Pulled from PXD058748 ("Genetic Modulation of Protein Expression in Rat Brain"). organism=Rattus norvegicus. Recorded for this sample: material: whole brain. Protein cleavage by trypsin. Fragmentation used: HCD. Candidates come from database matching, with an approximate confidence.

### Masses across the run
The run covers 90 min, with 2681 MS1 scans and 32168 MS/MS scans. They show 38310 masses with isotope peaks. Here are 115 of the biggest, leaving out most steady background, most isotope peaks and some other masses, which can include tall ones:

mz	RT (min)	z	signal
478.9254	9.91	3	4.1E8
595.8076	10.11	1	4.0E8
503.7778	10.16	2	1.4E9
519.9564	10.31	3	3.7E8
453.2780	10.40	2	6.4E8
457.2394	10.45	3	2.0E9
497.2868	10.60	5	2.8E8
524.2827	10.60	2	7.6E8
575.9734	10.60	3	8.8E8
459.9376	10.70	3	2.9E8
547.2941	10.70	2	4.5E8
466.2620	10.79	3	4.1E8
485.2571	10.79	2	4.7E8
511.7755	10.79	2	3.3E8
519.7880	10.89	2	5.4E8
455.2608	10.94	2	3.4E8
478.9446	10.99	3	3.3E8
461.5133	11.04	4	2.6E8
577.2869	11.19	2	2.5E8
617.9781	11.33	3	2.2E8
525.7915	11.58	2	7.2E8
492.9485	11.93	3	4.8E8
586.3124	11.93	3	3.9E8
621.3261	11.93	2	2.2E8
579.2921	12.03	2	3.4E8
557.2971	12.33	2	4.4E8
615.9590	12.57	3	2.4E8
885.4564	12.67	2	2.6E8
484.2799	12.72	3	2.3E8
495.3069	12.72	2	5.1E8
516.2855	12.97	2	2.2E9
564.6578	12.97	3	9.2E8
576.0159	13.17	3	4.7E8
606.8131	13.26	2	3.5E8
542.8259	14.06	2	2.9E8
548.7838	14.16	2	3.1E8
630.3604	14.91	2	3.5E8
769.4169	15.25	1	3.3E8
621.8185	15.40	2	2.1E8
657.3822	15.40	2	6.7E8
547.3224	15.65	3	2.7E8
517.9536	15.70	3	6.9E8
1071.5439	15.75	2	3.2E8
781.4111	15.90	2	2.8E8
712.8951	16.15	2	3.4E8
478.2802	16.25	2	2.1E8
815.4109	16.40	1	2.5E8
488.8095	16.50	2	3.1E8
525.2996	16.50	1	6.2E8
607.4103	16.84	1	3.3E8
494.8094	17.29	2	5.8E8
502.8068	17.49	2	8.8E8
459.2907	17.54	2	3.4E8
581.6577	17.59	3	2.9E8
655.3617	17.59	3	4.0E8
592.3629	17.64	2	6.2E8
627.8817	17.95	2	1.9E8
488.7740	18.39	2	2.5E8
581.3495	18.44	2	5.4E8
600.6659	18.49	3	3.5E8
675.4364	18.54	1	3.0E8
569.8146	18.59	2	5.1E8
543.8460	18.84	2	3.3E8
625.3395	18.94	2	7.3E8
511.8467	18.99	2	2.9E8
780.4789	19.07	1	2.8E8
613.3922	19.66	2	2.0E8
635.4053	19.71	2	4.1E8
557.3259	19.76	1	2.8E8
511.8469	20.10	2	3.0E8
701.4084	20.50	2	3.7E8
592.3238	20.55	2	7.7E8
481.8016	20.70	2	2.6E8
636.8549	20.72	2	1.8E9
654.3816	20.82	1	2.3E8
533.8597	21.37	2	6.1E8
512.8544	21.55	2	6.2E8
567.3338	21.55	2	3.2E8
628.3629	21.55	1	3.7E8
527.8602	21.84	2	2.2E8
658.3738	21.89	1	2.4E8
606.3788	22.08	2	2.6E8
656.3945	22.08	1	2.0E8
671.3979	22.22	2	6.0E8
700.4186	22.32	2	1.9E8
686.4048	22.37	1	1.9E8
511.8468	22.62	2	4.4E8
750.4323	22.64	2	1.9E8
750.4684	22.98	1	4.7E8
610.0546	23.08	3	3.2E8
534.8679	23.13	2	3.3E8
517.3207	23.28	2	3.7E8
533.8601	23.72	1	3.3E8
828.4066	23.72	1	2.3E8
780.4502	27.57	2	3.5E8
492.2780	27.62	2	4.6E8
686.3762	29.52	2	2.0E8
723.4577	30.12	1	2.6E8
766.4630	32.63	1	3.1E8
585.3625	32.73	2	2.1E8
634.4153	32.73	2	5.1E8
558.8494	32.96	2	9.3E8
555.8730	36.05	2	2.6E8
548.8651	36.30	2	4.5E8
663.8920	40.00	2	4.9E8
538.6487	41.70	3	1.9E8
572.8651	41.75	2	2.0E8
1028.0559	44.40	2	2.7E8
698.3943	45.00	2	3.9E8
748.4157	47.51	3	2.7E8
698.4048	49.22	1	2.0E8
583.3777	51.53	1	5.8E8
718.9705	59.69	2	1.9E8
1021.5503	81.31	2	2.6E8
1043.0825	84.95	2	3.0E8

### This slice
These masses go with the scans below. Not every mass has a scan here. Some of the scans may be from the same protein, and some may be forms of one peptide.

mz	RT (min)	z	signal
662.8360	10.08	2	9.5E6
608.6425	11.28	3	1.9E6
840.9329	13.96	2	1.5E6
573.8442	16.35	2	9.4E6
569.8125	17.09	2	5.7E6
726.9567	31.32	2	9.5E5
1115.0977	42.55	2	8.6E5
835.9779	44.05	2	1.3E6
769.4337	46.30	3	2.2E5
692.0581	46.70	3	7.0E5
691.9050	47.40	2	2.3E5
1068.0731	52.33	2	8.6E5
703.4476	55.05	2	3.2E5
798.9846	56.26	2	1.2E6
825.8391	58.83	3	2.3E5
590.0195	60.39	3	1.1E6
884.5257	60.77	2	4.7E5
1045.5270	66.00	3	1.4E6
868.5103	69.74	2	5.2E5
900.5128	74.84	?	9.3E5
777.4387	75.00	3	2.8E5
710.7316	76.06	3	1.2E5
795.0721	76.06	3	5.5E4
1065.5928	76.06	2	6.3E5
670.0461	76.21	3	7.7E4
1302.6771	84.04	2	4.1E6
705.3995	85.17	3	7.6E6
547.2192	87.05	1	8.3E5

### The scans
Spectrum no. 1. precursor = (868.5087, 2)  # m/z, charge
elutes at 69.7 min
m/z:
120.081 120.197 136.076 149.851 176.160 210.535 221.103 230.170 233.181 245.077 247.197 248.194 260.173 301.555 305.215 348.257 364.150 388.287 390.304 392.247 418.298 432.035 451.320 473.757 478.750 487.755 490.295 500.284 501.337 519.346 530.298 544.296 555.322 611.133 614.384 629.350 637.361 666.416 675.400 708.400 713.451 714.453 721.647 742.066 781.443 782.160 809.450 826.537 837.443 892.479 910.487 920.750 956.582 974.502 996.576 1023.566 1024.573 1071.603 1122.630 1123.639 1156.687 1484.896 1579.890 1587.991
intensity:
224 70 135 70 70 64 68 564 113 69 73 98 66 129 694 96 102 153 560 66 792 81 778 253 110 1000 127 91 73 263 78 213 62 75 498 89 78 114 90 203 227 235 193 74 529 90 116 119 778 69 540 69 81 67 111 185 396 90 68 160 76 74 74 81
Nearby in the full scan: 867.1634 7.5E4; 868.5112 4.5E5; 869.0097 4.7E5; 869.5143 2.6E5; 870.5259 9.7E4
Call: (+304.21)-LTFDEIVYK(+304.21) (0.99)
Identified fragments: 120.081: Imm-F | 136.076: Imm-Y | 305.215: intact tag | 364.150: internal-TFD | 390.304: a1 | 418.298: b1 | 451.320: y1 | 501.337: b2-18 | 519.346: b2 | 614.384: y2 | 666.416: b3 | 713.451: y3 | 781.443: b4 | 826.537: y4 | 892.479: b5-18 | 910.487: b5 | 1023.566: b6 | 1122.630: b7

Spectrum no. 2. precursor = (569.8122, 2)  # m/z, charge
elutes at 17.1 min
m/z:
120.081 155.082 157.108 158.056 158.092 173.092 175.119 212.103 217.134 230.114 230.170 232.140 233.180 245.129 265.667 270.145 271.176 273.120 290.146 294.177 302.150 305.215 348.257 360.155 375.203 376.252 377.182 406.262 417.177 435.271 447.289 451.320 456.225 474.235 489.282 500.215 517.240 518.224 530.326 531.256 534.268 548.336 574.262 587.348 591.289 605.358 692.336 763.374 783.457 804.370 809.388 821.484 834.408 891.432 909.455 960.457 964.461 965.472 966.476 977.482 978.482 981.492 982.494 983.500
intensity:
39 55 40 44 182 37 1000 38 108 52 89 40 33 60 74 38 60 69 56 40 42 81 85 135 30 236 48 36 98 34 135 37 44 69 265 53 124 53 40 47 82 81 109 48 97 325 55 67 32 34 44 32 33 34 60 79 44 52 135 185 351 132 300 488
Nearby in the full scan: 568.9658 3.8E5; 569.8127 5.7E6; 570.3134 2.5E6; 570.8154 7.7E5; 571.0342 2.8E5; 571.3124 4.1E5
Call: (+304.21)-AATGPFDR (0.99)
Identified fragments: 120.081: Imm-F | 155.082: internal-GP | 157.108: y1-18 | 158.092: y1-17 | 173.092: internal-AT | 175.119: y1 | 212.103: internal-ATG-18 | 217.134: internal-PF-28 | 230.114: internal-ATG | 245.129: internal-PF | 273.120: y2-17 | 290.146: y2 | 302.150: internal-GPF | 305.215: intact tag | 348.257: a1 | 360.155: internal-PFD | 376.252: b1 | 417.177: internal-GPFD | 447.289: b2 | 517.240: y4-17 | 530.326: b3-18 | 534.268: y4 | 548.336: b3 | 574.262: y5-17 | 587.348: b4-18 | 591.289: y5 | 605.358: b4 | 692.336: y6 | 763.374: y7

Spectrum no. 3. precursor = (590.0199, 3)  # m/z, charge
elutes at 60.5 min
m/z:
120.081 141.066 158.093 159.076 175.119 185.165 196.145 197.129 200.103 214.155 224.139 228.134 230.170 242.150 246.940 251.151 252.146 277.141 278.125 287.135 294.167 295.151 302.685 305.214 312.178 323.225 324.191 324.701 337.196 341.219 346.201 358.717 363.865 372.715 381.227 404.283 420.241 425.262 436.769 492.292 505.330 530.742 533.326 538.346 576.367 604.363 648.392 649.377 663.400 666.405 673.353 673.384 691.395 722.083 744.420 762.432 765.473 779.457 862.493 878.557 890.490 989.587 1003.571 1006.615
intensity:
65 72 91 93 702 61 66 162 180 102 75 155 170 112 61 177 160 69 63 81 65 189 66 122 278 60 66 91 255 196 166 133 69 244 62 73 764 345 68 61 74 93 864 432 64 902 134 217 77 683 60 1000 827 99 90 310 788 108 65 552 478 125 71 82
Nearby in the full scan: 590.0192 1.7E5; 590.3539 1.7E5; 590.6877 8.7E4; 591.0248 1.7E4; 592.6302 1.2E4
Call: (+304.21)-DLASAQLVQILHR (0.99)
Identified fragments: 141.066: internal-AS-18 | 158.093: y1-17 | 159.076: internal-AS | 175.119: y1 | 200.103: internal-AQ | 214.155: internal-QL-28 | 228.134: internal-VQ | 242.150: internal-QL | 251.151: internal-LH | 287.135: internal-SAQ | 294.167: y2-18 | 295.151: y2-17 | 305.214: intact tag | 312.178: y2 | 341.219: internal-QLV | 420.241: b1 | 425.262: y3 | 492.292: internal-QILH | 505.330: a2 | 533.326: b2 | 538.346: y4 | 576.367: a3 | 604.363: b3 | 649.377: y5-17 | 663.400: a4 | 666.405: y5 | 673.384: b4-18 | 691.395: b4 | 744.420: b5-18 | 762.432: b5 | 765.473: y6 | 862.493: a6 | 878.557: y7 | 890.490: b6 | 989.587: y8-17 | 1003.571: b7 | 1006.615: y8

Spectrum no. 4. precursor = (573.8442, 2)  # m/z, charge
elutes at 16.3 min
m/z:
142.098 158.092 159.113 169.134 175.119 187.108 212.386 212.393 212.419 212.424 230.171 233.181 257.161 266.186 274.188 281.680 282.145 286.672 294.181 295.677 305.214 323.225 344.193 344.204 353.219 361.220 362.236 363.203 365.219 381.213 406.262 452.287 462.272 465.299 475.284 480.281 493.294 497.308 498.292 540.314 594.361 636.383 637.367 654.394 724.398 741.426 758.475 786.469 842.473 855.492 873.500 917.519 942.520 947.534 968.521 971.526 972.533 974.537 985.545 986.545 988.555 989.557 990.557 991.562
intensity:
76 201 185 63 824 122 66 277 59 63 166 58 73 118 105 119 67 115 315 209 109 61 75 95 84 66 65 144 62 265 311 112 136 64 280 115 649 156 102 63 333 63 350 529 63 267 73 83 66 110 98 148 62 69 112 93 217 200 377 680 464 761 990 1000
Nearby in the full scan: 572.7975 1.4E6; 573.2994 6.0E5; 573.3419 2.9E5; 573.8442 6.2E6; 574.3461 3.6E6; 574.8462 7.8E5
Call: (+304.21)-TSPPVSVR (0.99)
Identified fragments: 158.092: y1-17 | 175.119: y1 | 257.161: y2-17 | 274.188: y2 | 282.145: internal-SPP | 294.181: internal-PPV | 305.214: intact tag | 344.193: y3-17 | 361.220: y3 | 381.213: internal-SPPV | 406.262: b1 | 465.299: a2 | 475.284: b2-18 | 480.281: internal-PPVSV | 493.294: b2 | 540.314: y5-17 | 636.383: y6-18 | 637.367: y6-17 | 654.394: y6 | 724.398: y7-17 | 741.426: y7 | 758.475: a5 | 786.469: b5 | 855.492: b6-18 | 873.500: b6

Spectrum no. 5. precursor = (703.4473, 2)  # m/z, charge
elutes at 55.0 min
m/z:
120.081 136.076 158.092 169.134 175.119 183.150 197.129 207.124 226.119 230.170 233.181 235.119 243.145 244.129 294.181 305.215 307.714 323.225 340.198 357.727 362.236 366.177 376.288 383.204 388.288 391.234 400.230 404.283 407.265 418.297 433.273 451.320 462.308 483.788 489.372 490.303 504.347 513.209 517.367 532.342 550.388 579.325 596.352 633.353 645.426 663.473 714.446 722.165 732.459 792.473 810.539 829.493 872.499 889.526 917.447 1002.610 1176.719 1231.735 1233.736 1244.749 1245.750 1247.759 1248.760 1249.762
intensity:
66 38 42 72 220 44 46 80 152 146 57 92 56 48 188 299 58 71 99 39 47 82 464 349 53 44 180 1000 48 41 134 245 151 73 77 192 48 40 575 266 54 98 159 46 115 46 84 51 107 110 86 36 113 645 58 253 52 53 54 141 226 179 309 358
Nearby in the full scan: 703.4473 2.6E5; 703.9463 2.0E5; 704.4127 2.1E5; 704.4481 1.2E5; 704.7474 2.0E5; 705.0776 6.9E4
Call: (+304.21)-VLPPVPVPQR (0.99)
Identified fragments: 158.092: y1-17 | 169.134: internal-PV-28 | 175.119: y1 | 197.129: internal-PV | 226.119: internal-PQ | 294.181: internal-PPV | 305.215: intact tag | 376.288: a1 | 383.204: y3-17 | 391.234: internal-PPVP | 400.230: y3 | 404.283: b1 | 407.265: internal-LPPV | 489.372: a2 | 490.303: internal-PPVPV | 517.367: b2 | 579.325: y5-17 | 596.352: y5 | 792.473: y7 | 810.539: b5 | 872.499: y8-17 | 889.526: y8 | 1002.610: y9

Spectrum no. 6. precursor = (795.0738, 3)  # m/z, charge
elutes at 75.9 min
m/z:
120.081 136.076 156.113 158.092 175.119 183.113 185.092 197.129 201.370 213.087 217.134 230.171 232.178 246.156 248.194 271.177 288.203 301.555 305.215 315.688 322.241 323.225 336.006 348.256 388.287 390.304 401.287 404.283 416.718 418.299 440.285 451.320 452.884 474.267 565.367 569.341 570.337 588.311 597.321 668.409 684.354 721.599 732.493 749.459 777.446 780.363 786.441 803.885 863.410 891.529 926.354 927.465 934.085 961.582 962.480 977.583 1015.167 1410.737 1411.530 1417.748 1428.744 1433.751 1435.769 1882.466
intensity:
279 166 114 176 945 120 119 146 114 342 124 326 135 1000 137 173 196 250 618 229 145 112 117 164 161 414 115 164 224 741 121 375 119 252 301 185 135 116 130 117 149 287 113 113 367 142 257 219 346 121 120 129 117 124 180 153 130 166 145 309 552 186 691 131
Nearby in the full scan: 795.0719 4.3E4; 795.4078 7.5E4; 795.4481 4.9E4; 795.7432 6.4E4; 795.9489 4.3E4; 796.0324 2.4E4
Call: (+304.21)-LFPDLPFGNMDSDRVEAR (0.90)
Identified fragments: 120.081: Imm-F | 158.092: y1-17 | 175.119: y1 | 246.156: y2 | 305.215: intact tag | 315.688: y5^2 | 390.304: a1 | 416.718: y7^2 | 418.299: b1 | 474.267: y4 | 565.367: b2 | 777.446: b4 | 803.885: y14^2

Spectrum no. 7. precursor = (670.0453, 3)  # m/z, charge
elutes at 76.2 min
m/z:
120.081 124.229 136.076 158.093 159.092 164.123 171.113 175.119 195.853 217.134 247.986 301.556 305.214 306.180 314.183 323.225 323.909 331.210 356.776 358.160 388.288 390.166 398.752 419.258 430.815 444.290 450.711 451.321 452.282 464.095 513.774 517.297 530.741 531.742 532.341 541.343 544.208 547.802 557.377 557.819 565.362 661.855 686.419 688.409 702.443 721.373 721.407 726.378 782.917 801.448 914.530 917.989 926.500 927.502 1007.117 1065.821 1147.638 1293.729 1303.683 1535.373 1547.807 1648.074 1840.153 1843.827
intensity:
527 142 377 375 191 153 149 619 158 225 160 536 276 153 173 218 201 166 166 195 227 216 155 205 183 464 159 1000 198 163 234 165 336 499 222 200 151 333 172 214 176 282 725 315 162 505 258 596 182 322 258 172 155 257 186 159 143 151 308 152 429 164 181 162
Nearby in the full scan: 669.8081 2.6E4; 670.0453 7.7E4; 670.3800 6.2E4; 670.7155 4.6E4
Call: (+304.21)-RPFPYEIDEILGVR (0.99)
Identified fragments: 120.081: Imm-F | 136.076: Imm-Y | 158.093: y1-17 | 171.113: internal-LG | 175.119: y1 | 305.214: intact tag | 314.183: y3-17 | 331.210: y3 | 358.160: internal-EID | 390.166: internal-PYE | 444.290: y4 | 513.774: y9-17^2 | 541.343: b2-17 | 547.802: b6^2 | 557.377: y5 | 661.855: b8^2 | 686.419: y6 | 688.409: b3-17 | 726.378: b9^2 | 782.917: b10^2 | 801.448: y7 | 914.530: y8 | 1303.683: y11 | 1547.807: y13

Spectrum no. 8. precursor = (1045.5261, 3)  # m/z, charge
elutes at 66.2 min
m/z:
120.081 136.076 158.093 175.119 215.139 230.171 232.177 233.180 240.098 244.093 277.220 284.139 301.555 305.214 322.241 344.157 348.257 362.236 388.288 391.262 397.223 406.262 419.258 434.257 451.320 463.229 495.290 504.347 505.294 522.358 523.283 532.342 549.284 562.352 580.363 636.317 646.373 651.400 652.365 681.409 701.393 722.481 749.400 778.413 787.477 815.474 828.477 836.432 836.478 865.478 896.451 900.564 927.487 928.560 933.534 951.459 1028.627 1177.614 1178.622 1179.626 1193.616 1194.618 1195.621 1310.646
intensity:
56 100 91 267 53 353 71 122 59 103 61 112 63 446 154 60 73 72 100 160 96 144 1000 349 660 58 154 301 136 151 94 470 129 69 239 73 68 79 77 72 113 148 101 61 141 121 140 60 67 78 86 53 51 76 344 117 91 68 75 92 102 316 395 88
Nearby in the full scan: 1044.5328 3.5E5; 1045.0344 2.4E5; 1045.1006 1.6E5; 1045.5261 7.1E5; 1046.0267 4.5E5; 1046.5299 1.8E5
Call: (+304.21)-EDSLSDSSQQLQVEELLM(+15.99)AMEK(+304.21) (0.60) or (+304.21)-EDSLSDSSQQLQVEELLMAM(+15.99)EK(+304.21) (0.30)
Same sequence; the site is what is uncertain.
Identified fragments (first sequence): 305.214: intact tag | 344.157: internal-SQQ | 406.262: a1 | 434.257: b1 | 451.320: y1 | 549.284: b2 | 562.352: y2-18 | 580.363: y2 | 636.317: b3 | 749.400: b4 | 836.432: b5 | 865.478: y5-64 | 951.459: b6

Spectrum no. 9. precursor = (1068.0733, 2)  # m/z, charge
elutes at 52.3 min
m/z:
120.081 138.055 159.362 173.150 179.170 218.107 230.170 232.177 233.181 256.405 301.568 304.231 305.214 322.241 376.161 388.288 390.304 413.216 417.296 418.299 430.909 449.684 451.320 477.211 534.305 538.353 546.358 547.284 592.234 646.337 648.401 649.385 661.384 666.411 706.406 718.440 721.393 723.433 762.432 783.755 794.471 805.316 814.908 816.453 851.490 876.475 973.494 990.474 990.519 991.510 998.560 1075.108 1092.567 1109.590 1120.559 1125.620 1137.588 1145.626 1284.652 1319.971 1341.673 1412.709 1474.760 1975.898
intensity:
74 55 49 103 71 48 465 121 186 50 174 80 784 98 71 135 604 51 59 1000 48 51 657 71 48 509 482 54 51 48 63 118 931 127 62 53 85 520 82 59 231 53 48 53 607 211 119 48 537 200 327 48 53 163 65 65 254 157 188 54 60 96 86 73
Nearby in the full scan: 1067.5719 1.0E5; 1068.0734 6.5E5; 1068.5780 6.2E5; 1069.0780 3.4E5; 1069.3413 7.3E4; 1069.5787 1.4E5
Call: (+304.21)-LQDTNNFFGAGQSK(+304.21) (0.99)
Identified fragments: 120.081: Imm-F | 305.214: intact tag | 376.161: internal-NNF | 390.304: a1 | 418.299: b1 | 451.320: y1 | 477.211: internal-TNNF | 538.353: y2 | 546.358: b2 | 648.401: y3-18 | 649.385: y3-17 | 661.384: b3 | 666.411: y3 | 706.406: y4-17 | 723.433: y4 | 762.432: b4 | 794.471: y5 | 851.490: y6 | 876.475: b5 | 973.494: b6-17 | 990.519: b6 | 998.560: y7 | 1109.590: a7 | 1120.559: b7-17 | 1137.588: b7 | 1145.626: y8 | 1284.652: b8 | 1341.673: b9 | 1412.709: b10 | 1474.760: y11

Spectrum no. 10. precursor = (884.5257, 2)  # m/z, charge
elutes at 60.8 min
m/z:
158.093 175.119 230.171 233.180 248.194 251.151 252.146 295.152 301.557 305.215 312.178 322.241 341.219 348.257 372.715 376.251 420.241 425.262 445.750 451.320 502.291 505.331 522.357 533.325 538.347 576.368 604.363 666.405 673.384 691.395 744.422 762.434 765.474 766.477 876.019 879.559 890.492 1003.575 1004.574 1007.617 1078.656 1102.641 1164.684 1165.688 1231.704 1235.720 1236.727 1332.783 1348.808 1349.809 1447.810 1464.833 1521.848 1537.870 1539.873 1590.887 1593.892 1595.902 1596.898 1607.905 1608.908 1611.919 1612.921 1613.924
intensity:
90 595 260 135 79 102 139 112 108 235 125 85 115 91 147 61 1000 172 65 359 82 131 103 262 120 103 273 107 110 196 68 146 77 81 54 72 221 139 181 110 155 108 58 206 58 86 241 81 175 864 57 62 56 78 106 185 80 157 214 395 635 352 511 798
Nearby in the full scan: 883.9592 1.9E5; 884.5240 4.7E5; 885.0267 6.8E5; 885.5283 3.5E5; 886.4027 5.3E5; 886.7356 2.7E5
Same neutral mass as scan 3, in a different charge state and at about the same time. The peaks in common include scan 3's b6, b7, y1, y2, y3, y4, y5 and y6.
Call: (+304.21)-DLASAQLVQILHR (0.99)
Identified fragments: 158.093: y1-17 | 175.119: y1 | 295.152: y2-17 | 305.215: intact tag | 312.178: y2 | 341.219: internal-QLV | 420.241: b1 | 425.262: y3 | 505.331: a2 | 533.325: b2 | 538.347: y4 | 576.368: a3 | 604.363: b3 | 666.405: y5 | 673.384: b4-18 | 691.395: b4 | 744.422: b5-18 | 762.434: b5 | 765.474: y6 | 876.019: prec-17^2 | 890.492: b6 | 1003.575: b7 | 1102.641: b8 | 1164.684: y10 | 1235.720: y11 | 1348.808: y12

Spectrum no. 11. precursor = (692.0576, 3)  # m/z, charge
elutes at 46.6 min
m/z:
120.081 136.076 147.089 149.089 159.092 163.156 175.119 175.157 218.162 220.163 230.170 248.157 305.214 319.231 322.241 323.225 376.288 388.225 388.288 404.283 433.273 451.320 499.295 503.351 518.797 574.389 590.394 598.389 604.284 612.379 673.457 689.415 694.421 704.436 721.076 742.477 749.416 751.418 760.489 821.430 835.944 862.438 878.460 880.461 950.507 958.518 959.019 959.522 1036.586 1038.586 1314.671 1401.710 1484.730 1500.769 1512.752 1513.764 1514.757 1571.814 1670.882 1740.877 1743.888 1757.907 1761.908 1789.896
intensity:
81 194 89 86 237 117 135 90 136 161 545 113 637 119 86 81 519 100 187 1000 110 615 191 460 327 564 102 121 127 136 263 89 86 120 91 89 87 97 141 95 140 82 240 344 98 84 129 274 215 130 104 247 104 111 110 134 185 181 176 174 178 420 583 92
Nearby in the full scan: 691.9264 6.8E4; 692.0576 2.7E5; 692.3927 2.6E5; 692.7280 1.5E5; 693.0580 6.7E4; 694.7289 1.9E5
Call: (+304.21)-VVAVSYDEWNRK(+304.21) (0.99)
Identified fragments: 136.076: Imm-Y | 159.092: Imm-W | 305.214: intact tag | 376.288: a1 | 404.283: b1 | 451.320: y1 | 503.351: b2 | 518.797: y5^2 | 574.389: b3 | 590.394: y2-17 | 673.457: b4 | 704.436: y3-17 | 742.477: b5-18 | 760.489: b5 | 835.944: y11^2 | 1036.586: y5 | 1038.586: b7 | 1314.671: y7 | 1401.710: y8 | 1500.769: y9 | 1571.814: y10 | 1670.882: y11

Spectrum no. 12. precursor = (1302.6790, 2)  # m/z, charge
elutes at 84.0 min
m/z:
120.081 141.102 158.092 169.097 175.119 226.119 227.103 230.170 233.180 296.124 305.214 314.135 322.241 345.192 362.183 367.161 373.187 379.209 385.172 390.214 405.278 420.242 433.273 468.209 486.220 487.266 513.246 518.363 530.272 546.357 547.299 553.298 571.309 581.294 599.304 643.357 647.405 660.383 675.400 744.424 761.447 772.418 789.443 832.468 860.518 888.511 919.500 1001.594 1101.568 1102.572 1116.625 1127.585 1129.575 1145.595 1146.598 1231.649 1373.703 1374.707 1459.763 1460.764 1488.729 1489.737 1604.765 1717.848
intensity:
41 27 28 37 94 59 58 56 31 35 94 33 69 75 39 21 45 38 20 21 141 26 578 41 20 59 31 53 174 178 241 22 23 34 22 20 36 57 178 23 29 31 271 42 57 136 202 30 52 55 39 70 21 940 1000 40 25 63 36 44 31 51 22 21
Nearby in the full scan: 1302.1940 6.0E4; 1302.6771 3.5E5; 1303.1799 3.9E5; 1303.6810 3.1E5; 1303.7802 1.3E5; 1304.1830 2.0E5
Call: (+304.21)-QLENVLDDLDPESATLPAGFR (0.99)
Identified fragments: 120.081: Imm-F | 141.102: internal-PA-28 | 158.092: y1-17 | 169.097: internal-PA | 175.119: y1 | 226.119: internal-PAG | 227.103: internal-PE | 296.124: internal-PES-18 | 305.214: intact tag | 314.135: internal-PES | 362.183: y3-17 | 373.187: internal-PAGF | 379.209: y3 | 385.172: internal-PESA | 405.278: a1 | 433.273: b1 | 486.220: internal-PESAT | 518.363: a2 | 530.272: y5-17 | 546.357: b2 | 547.299: y5 | 599.304: internal-PESATL | 643.357: y6-17 | 647.405: a3 | 660.383: y6 | 675.400: b3 | 761.447: a4 | 772.418: b4-17 | 789.443: b4 | 832.468: y8 | 860.518: a5 | 888.511: b5 | 919.500: y9 | 1001.594: b6 | 1116.625: b7 | 1127.585: y11-18 | 1145.595: y11 | 1146.598: y11 isotope | 1231.649: b8 | 1373.703: y13 | 1459.763: b10 | 1460.764: b10 isotope | 1488.729: y14 | 1489.737: y14 isotope

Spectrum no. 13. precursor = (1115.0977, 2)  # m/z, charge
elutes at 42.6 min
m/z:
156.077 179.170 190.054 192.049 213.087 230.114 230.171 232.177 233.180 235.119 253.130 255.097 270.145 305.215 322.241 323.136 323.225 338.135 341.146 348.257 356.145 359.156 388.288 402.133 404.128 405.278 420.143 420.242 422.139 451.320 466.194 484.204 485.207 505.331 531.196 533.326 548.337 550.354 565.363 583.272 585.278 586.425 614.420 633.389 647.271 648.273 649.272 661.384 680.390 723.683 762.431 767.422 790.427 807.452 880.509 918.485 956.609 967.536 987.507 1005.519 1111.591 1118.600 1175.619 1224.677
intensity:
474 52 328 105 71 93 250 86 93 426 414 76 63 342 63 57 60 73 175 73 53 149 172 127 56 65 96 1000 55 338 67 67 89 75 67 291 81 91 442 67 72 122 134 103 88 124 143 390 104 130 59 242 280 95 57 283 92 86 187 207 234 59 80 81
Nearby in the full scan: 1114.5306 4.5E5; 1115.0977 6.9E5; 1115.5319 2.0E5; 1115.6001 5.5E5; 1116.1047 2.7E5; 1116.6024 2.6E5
Call: (+304.21)-DLQEQSLGSSLSDNK(+304.21) (0.99)
Identified fragments: 305.215: intact tag | 420.242: b1 | 451.320: y1 | 505.331: a2 | 533.326: b2 | 548.337: y2-17 | 565.363: y2 | 633.389: a3 | 661.384: b3 | 680.390: y3 | 762.431: a4 | 767.422: y4 | 790.427: b4 | 880.509: y5 | 918.485: b5 | 967.536: y6 | 987.507: b6-18 | 1005.519: b6 | 1111.591: y8 | 1118.600: b7 | 1175.619: b8 | 1224.677: y9

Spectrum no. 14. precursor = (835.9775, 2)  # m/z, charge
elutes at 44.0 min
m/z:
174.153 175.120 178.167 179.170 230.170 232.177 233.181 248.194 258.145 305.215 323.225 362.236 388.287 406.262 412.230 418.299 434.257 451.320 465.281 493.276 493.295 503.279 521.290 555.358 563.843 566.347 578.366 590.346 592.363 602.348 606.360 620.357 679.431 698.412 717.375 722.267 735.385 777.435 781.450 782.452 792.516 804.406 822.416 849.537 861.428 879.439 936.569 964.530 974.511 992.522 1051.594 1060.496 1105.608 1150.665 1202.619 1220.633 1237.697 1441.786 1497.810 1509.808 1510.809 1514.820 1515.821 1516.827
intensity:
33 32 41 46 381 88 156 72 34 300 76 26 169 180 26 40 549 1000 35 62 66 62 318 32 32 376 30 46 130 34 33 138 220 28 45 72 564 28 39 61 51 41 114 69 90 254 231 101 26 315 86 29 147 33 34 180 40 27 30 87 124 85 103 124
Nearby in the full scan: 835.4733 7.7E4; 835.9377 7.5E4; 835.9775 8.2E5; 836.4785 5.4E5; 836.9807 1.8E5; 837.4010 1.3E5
Call: (+304.21)-ESVDSGLLDK(+304.21) (0.99)
Identified fragments: 258.145: internal-SGL | 305.215: intact tag | 406.262: a1 | 434.257: b1 | 451.320: y1 | 493.295: a2 | 503.279: b2-18 | 521.290: b2 | 566.347: y2 | 592.363: a3 | 602.348: b3-18 | 620.357: b3 | 679.431: y3 | 717.375: b4-18 | 735.385: b4 | 792.516: y4 | 804.406: b5-18 | 822.416: b5 | 849.537: y5 | 861.428: b6-18 | 879.439: b6 | 936.569: y6 | 964.530: a7 | 974.511: b7-18 | 992.522: b7 | 1051.594: y7 | 1105.608: b8 | 1150.665: y8 | 1202.619: b9-18 | 1220.633: b9 | 1237.697: y9

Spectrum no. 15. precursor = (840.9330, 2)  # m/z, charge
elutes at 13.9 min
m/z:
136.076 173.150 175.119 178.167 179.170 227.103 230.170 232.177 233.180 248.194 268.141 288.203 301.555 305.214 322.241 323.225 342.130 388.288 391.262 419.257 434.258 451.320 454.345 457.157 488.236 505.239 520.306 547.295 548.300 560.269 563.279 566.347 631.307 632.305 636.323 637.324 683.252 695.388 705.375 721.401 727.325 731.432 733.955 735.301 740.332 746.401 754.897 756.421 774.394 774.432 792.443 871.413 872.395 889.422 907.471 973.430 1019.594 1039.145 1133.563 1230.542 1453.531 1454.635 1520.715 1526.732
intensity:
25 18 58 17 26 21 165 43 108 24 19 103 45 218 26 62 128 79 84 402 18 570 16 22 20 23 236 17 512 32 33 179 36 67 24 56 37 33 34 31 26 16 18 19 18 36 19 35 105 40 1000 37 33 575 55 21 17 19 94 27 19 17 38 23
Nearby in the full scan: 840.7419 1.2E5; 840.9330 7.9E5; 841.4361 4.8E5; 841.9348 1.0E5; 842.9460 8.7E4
Call: (+304.21)-NEPEDPEDK(+304.21) (0.99)
Identified fragments: 227.103: internal-EP | 305.214: intact tag | 342.130: internal-PED | 391.262: a1 | 419.257: b1 | 451.320: y1 | 457.157: internal-DPED | 520.306: a2 | 548.300: b2 | 566.347: y2 | 683.252: internal-PEDPED | 695.388: y3 | 746.401: a4 | 774.394: b4 | 774.432: y4-18 | 792.443: y4 | 871.413: b5-18 | 872.395: b5-17 | 889.422: b5 | 907.471: y5 | 1133.563: y7 | 1230.542: b8

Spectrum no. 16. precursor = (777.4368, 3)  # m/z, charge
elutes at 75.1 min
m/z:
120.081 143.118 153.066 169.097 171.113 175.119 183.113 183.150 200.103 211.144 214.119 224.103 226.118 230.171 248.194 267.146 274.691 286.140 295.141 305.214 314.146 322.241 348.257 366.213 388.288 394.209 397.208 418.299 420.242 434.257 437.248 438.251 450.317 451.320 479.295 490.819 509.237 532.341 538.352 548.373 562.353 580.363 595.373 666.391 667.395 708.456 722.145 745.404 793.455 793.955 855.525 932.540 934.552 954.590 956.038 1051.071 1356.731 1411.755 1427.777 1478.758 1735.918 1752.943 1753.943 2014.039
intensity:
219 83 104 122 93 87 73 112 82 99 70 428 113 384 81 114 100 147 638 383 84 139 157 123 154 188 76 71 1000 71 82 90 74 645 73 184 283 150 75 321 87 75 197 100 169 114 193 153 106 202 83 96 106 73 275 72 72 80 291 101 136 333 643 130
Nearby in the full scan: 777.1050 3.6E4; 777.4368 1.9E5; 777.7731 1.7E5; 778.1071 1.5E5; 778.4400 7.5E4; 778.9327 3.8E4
Call: (+304.21)-DPLDAFARGEVFIGSK(+304.21) (0.99)
Identified fragments: 120.081: Imm-F | 286.140: internal-GEV | 305.214: intact tag | 397.208: internal-PLDA | 420.242: b1 | 451.320: y1 | 538.352: y2 | 595.373: y3 | 708.456: y4 | 745.404: b4 | 793.455: y12^2 | 793.955: y12^2 isotope | 855.525: y5 | 954.590: y6 | 956.038: y15^2 | 1735.918: b13

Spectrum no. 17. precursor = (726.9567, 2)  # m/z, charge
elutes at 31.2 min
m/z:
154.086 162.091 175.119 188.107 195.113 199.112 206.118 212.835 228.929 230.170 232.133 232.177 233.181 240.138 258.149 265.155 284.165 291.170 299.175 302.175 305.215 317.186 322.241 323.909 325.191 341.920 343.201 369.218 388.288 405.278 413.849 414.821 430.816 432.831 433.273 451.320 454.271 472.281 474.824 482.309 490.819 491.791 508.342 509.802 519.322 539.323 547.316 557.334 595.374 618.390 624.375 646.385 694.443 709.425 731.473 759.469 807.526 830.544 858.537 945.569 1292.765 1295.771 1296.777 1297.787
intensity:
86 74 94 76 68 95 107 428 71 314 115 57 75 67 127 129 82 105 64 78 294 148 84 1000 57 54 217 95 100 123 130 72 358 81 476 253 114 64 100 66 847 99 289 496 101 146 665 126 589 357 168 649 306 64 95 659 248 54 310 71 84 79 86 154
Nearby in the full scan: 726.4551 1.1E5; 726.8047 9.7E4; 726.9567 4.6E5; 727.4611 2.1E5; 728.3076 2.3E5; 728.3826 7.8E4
Call: (+304.21)-QNVLVSGK(+304.21) (0.99)
Identified fragments: 305.215: intact tag | 405.278: a1 | 433.273: b1 | 451.320: y1 | 508.342: y2 | 519.322: a2 | 547.316: b2 | 595.374: y3 | 618.390: a3 | 646.385: b3 | 694.443: y4 | 731.473: a4 | 759.469: b4 | 807.526: y5 | 830.544: a5 | 858.537: b5 | 945.569: b6

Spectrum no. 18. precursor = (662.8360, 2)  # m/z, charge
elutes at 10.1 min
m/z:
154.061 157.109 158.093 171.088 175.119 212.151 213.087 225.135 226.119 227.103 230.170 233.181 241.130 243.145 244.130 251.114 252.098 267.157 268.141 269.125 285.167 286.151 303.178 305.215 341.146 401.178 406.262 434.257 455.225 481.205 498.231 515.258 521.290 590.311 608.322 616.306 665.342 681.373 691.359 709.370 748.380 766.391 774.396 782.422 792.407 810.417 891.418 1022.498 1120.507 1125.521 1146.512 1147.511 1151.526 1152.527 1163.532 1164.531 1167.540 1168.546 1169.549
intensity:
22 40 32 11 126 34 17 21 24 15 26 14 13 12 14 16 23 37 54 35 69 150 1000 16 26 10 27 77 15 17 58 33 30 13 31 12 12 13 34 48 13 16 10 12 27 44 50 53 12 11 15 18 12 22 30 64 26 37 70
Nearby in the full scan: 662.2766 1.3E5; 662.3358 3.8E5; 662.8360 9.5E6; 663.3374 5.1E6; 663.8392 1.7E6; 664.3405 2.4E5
Call: (+304.21)-ESSTTPDQR (0.99)
Identified fragments: 157.109: y1-18 | 158.093: y1-17 | 175.119: y1 | 213.087: internal-PD | 285.167: y2-18 | 286.151: y2-17 | 303.178: y2 | 305.215: intact tag | 341.146: internal-PDQ | 401.178: y3-17 | 406.262: a1 | 434.257: b1 | 498.231: y4-17 | 515.258: y4 | 521.290: b2 | 590.311: b3-18 | 608.322: b3 | 616.306: y5 | 681.373: a4 | 691.359: b4-18 | 709.370: b4 | 782.422: a5 | 792.407: b5-18 | 810.417: b5 | 891.418: y8 | 1022.498: b7

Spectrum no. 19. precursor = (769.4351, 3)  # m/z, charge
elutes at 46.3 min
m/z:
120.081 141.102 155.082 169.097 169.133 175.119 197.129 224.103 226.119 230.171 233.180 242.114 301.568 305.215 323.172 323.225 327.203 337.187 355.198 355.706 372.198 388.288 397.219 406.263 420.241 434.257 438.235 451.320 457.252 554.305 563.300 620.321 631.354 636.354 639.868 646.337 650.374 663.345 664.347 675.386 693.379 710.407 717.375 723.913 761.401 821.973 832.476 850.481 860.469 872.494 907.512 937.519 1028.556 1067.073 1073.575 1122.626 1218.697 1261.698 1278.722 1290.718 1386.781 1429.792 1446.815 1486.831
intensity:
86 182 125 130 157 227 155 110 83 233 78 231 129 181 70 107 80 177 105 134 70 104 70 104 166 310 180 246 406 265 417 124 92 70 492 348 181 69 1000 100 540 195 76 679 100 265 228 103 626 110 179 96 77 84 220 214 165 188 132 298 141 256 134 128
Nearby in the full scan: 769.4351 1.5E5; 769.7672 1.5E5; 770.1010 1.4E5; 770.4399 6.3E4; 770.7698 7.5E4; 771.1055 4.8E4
Call: (+304.21)-EETPVPAPGSITIPRPQGR (0.99)
Identified fragments: 141.102: internal-PA-28 | 155.082: internal-PG | 169.097: internal-PA | 169.133: internal-PV-28 | 175.119: y1 | 197.129: internal-PV | 224.103: internal-PGS-18 | 226.119: internal-PQ | 242.114: internal-PGS | 305.215: intact tag | 323.172: internal-PAPG | 355.198: internal-PGSI | 355.706: y6^2 | 406.263: a1 | 434.257: b1 | 457.252: y4 | 563.300: b2 | 631.354: y12-17^2 | 636.354: a3 | 639.868: y12^2 | 646.337: b3-18 | 664.347: b3 | 675.386: y13^2 | 693.379: y6-17 | 710.407: y6 | 723.913: y14^2 | 761.401: b4 | 821.973: y16^2 | 832.476: a5 | 860.469: b5 | 872.494: y17^2 | 907.512: y8-17 | 1028.556: b7 | 1261.698: y12-17 | 1278.722: y12 | 1429.792: y14-17 | 1446.815: y14

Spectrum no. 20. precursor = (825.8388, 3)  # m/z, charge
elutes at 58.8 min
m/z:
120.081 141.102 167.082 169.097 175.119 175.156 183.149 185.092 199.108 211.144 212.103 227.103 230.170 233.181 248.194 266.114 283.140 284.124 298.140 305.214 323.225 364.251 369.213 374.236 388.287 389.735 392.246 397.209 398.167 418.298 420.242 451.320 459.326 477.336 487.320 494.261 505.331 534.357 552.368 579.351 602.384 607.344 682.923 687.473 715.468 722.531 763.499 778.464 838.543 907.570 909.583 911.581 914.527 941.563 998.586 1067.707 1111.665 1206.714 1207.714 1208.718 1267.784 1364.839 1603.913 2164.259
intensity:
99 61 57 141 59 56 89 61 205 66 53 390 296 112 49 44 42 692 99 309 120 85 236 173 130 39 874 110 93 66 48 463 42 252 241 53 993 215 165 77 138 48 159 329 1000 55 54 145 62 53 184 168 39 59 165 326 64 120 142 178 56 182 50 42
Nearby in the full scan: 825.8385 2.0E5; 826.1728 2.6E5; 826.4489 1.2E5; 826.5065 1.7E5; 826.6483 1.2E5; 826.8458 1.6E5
Call: (+304.21)-SLPLPEGLPAEPSK(+304.21)K(+304.21) (0.99)
Identified fragments: 141.102: internal-PA-28 | 167.082: internal-PS-18 | 169.097: internal-PA | 183.149: internal-LP-28 | 185.092: internal-PS | 199.108: internal-PE-28 | 211.144: internal-LP | 227.103: internal-PE | 266.114: internal-PEG-18 | 284.124: internal-PEG | 298.140: internal-PAE | 305.214: intact tag | 364.251: a1 | 392.246: b1 | 397.209: internal-LPEG | 451.320: y1 | 477.336: a2 | 487.320: b2-18 | 494.261: internal-PLPEG | 505.331: b2 | 534.357: y4^2 | 602.384: b3 | 607.344: internal-PLPEGL | 682.923: y7^2 | 687.473: a4 | 715.468: b4 | 914.527: internal-PAEPSK(+304.21) | 941.563: b6 | 998.586: b7 | 1067.707: y4 | 1111.665: b8 | 1208.718: b9 | 1267.784: y6 | 1364.839: y7

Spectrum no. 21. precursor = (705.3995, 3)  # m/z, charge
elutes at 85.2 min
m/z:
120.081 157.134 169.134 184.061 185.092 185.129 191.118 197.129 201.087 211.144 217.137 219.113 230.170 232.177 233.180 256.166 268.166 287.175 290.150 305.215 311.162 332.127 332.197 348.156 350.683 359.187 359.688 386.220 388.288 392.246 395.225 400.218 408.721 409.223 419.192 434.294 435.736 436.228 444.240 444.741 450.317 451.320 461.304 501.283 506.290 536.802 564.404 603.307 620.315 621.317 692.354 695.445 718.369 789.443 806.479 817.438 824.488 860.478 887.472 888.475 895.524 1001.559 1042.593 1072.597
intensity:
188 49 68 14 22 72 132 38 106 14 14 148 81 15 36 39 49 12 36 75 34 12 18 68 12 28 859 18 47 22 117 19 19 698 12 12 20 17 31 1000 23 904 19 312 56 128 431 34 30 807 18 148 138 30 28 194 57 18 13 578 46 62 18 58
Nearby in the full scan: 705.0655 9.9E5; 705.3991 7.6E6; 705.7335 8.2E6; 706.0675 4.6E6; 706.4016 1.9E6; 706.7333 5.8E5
Call: (+304.21)-SNDPVALAFAEMLK(+304.21) (0.99)
Identified fragments: 120.081: Imm-F | 157.134: internal-AL-28 | 169.134: internal-PV-28 | 185.129: internal-AL | 191.118: internal-AF-28 | 197.129: internal-PV | 201.087: internal-AE | 219.113: internal-AF | 256.166: internal-ALA | 268.166: internal-PVA | 290.150: internal-AFA | 305.215: intact tag | 332.127: internal-AEM | 332.197: internal-LAF | 348.156: internal-FAE | 392.246: b1 | 419.192: internal-AFAE | 434.294: y1-17 | 451.320: y1 | 506.290: b2 | 564.404: y2 | 603.307: b3-18 | 621.317: b3 | 695.445: y3 | 718.369: b4 | 789.443: a5 | 806.479: y4-18 | 817.438: b5 | 824.488: y4 | 860.478: a6 | 888.475: b6 | 895.524: y5 | 1001.559: b7 | 1042.593: y6 | 1072.597: b8

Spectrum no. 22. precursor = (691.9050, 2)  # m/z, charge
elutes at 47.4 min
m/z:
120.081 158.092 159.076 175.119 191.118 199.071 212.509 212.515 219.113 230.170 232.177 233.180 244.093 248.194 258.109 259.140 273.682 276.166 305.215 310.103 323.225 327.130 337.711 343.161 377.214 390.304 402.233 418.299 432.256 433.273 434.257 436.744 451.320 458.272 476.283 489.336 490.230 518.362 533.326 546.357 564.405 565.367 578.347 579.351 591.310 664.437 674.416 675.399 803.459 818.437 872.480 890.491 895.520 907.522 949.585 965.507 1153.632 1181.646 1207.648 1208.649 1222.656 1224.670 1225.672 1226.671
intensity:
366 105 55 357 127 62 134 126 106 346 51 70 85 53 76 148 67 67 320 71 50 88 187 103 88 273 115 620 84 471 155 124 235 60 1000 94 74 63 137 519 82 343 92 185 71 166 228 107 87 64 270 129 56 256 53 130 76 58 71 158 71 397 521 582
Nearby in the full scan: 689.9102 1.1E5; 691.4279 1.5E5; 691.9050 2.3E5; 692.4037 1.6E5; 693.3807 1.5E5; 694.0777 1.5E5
Call: (+304.21)-LFVQDVTTR (0.99)
Identified fragments: 120.081: Imm-F | 158.092: y1-17 | 175.119: y1 | 259.140: y2-17 | 276.166: y2 | 305.215: intact tag | 343.161: internal-VQD | 377.214: y3 | 390.304: a1 | 418.299: b1 | 458.272: y4-18 | 476.283: y4 | 490.230: internal-FVQD | 565.367: b2 | 591.310: y5 | 664.437: b3 | 818.437: y7 | 890.491: b5-17 | 907.522: b5 | 965.507: y8

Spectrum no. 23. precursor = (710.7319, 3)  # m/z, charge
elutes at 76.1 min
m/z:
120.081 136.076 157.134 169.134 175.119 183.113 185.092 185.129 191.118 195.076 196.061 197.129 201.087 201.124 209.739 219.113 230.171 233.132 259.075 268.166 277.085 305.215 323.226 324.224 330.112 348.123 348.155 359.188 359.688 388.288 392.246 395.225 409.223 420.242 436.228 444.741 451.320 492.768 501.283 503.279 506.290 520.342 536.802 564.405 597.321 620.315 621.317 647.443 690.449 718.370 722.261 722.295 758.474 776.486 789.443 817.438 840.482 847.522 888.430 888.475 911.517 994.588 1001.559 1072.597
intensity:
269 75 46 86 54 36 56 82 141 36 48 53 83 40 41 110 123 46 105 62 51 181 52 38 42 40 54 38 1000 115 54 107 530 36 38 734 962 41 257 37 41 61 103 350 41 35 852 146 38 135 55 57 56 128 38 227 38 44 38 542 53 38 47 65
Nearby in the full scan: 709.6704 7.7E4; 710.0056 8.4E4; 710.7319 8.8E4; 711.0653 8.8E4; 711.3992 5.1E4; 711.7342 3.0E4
Relative to scan 21, this peptide measures about 16.00 Da heavier. Shared peaks include that scan's b3, b4, b5, b6, b7, b8, y1 and y2. Shifted by that mass: scan 21's y4 to 840.482, y5 to 911.517.
Call: (+304.21)-SNDPVALAFAEM(+15.99)LK(+304.21) (0.99)
Identified fragments: 120.081: Imm-F | 268.166: internal-PVA | 305.215: intact tag | 330.112: internal-AEM(+15.99)-18 | 348.123: internal-AEM(+15.99) | 348.155: internal-FAE | 392.246: b1 | 451.320: y1 | 506.290: b2 | 564.405: y2 | 621.317: b3 | 647.443: y3-64 | 718.370: b4 | 776.486: y4-64 | 789.443: a5 | 817.438: b5 | 840.482: y4 | 847.522: y5-64 | 888.475: b6 | 911.517: y5 | 994.588: y6-64 | 1001.559: b7 | 1072.597: b8

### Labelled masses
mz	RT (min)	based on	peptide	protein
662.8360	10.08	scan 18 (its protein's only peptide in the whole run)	(+304.21)-ESSTTPDQR	Mark3 (rests on one peptide)
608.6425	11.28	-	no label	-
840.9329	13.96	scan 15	(+304.21)-NEPEDPEDK(+304.21)	Zmynd8
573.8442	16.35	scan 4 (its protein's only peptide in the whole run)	(+304.21)-TSPPVSVR	Snph (rests on one peptide)
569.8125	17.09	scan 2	(+304.21)-AATGPFDR	Tmod2
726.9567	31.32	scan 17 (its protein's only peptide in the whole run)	(+304.21)-QNVLVSGK(+304.21)	Jph3 (rests on one peptide)
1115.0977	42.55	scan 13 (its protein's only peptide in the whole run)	(+304.21)-DLQEQSLGSSLSDNK(+304.21)	Ccdc141 (rests on one peptide)
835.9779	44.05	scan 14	(+304.21)-ESVDSGLLDK(+304.21)	Snx19
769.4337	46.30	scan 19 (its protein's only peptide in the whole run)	(+304.21)-EETPVPAPGSITIPRPQGR	Dennd1a (rests on one peptide)
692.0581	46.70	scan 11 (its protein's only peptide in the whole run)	(+304.21)-VVAVSYDEWNRK(+304.21)	Agl (rests on one peptide)
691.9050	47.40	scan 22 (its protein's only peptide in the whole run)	(+304.21)-LFVQDVTTR	Kif5a (rests on one peptide)
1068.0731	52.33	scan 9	(+304.21)-LQDTNNFFGAGQSK(+304.21)	Camk2n1
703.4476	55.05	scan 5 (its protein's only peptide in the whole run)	(+304.21)-VLPPVPVPQR	Man1a2 (rests on one peptide)
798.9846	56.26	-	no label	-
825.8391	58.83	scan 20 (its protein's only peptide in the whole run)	(+304.21)-SLPLPEGLPAEPSK(+304.21)K(+304.21)	Prrt3 (rests on one peptide)
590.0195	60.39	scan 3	(+304.21)-DLASAQLVQILHR	Rap1gds1
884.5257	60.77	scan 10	(+304.21)-DLASAQLVQILHR	Rap1gds1
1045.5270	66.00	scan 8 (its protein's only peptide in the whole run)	(+304.21)-EDSLSDSSQQLQVEELLM(+15.99)AMEK(+304.21) (site uncertain)	Erc1 (rests on one peptide)
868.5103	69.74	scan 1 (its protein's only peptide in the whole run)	(+304.21)-LTFDEIVYK(+304.21)	Dzip3 (rests on one peptide)
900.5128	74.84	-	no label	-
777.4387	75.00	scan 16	(+304.21)-DPLDAFARGEVFIGSK(+304.21)	Adap1
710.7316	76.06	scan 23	(+304.21)-SNDPVALAFAEM(+15.99)LK(+304.21)	Tmod2
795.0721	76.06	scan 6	(+304.21)-LFPDLPFGNMDSDRVEAR	Snx19
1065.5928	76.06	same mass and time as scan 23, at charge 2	(+304.21)-SNDPVALAFAEM(+15.99)LK(+304.21)	Tmod2
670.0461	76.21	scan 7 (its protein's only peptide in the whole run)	(+304.21)-RPFPYEIDEILGVR	Armcx2 (rests on one peptide)
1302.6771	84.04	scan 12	(+304.21)-QLENVLDDLDPESATLPAGFR	Tmod2
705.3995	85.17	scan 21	(+304.21)-SNDPVALAFAEMLK(+304.21)	Tmod2
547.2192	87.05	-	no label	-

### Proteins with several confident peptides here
- Scans 2, 12, 21 and 23: 3 peptides of Tropomodulin-2 (Tmod2, P70566). These scans cover residues 31-51, 59-66 and 238-251 of its 351 residues.
- Scans 6 and 14: 2 peptides of Sorting nexin 19 (Snx19, D3ZXB9). These scans cover residues 617-634 and 798-807 of its 997 residues.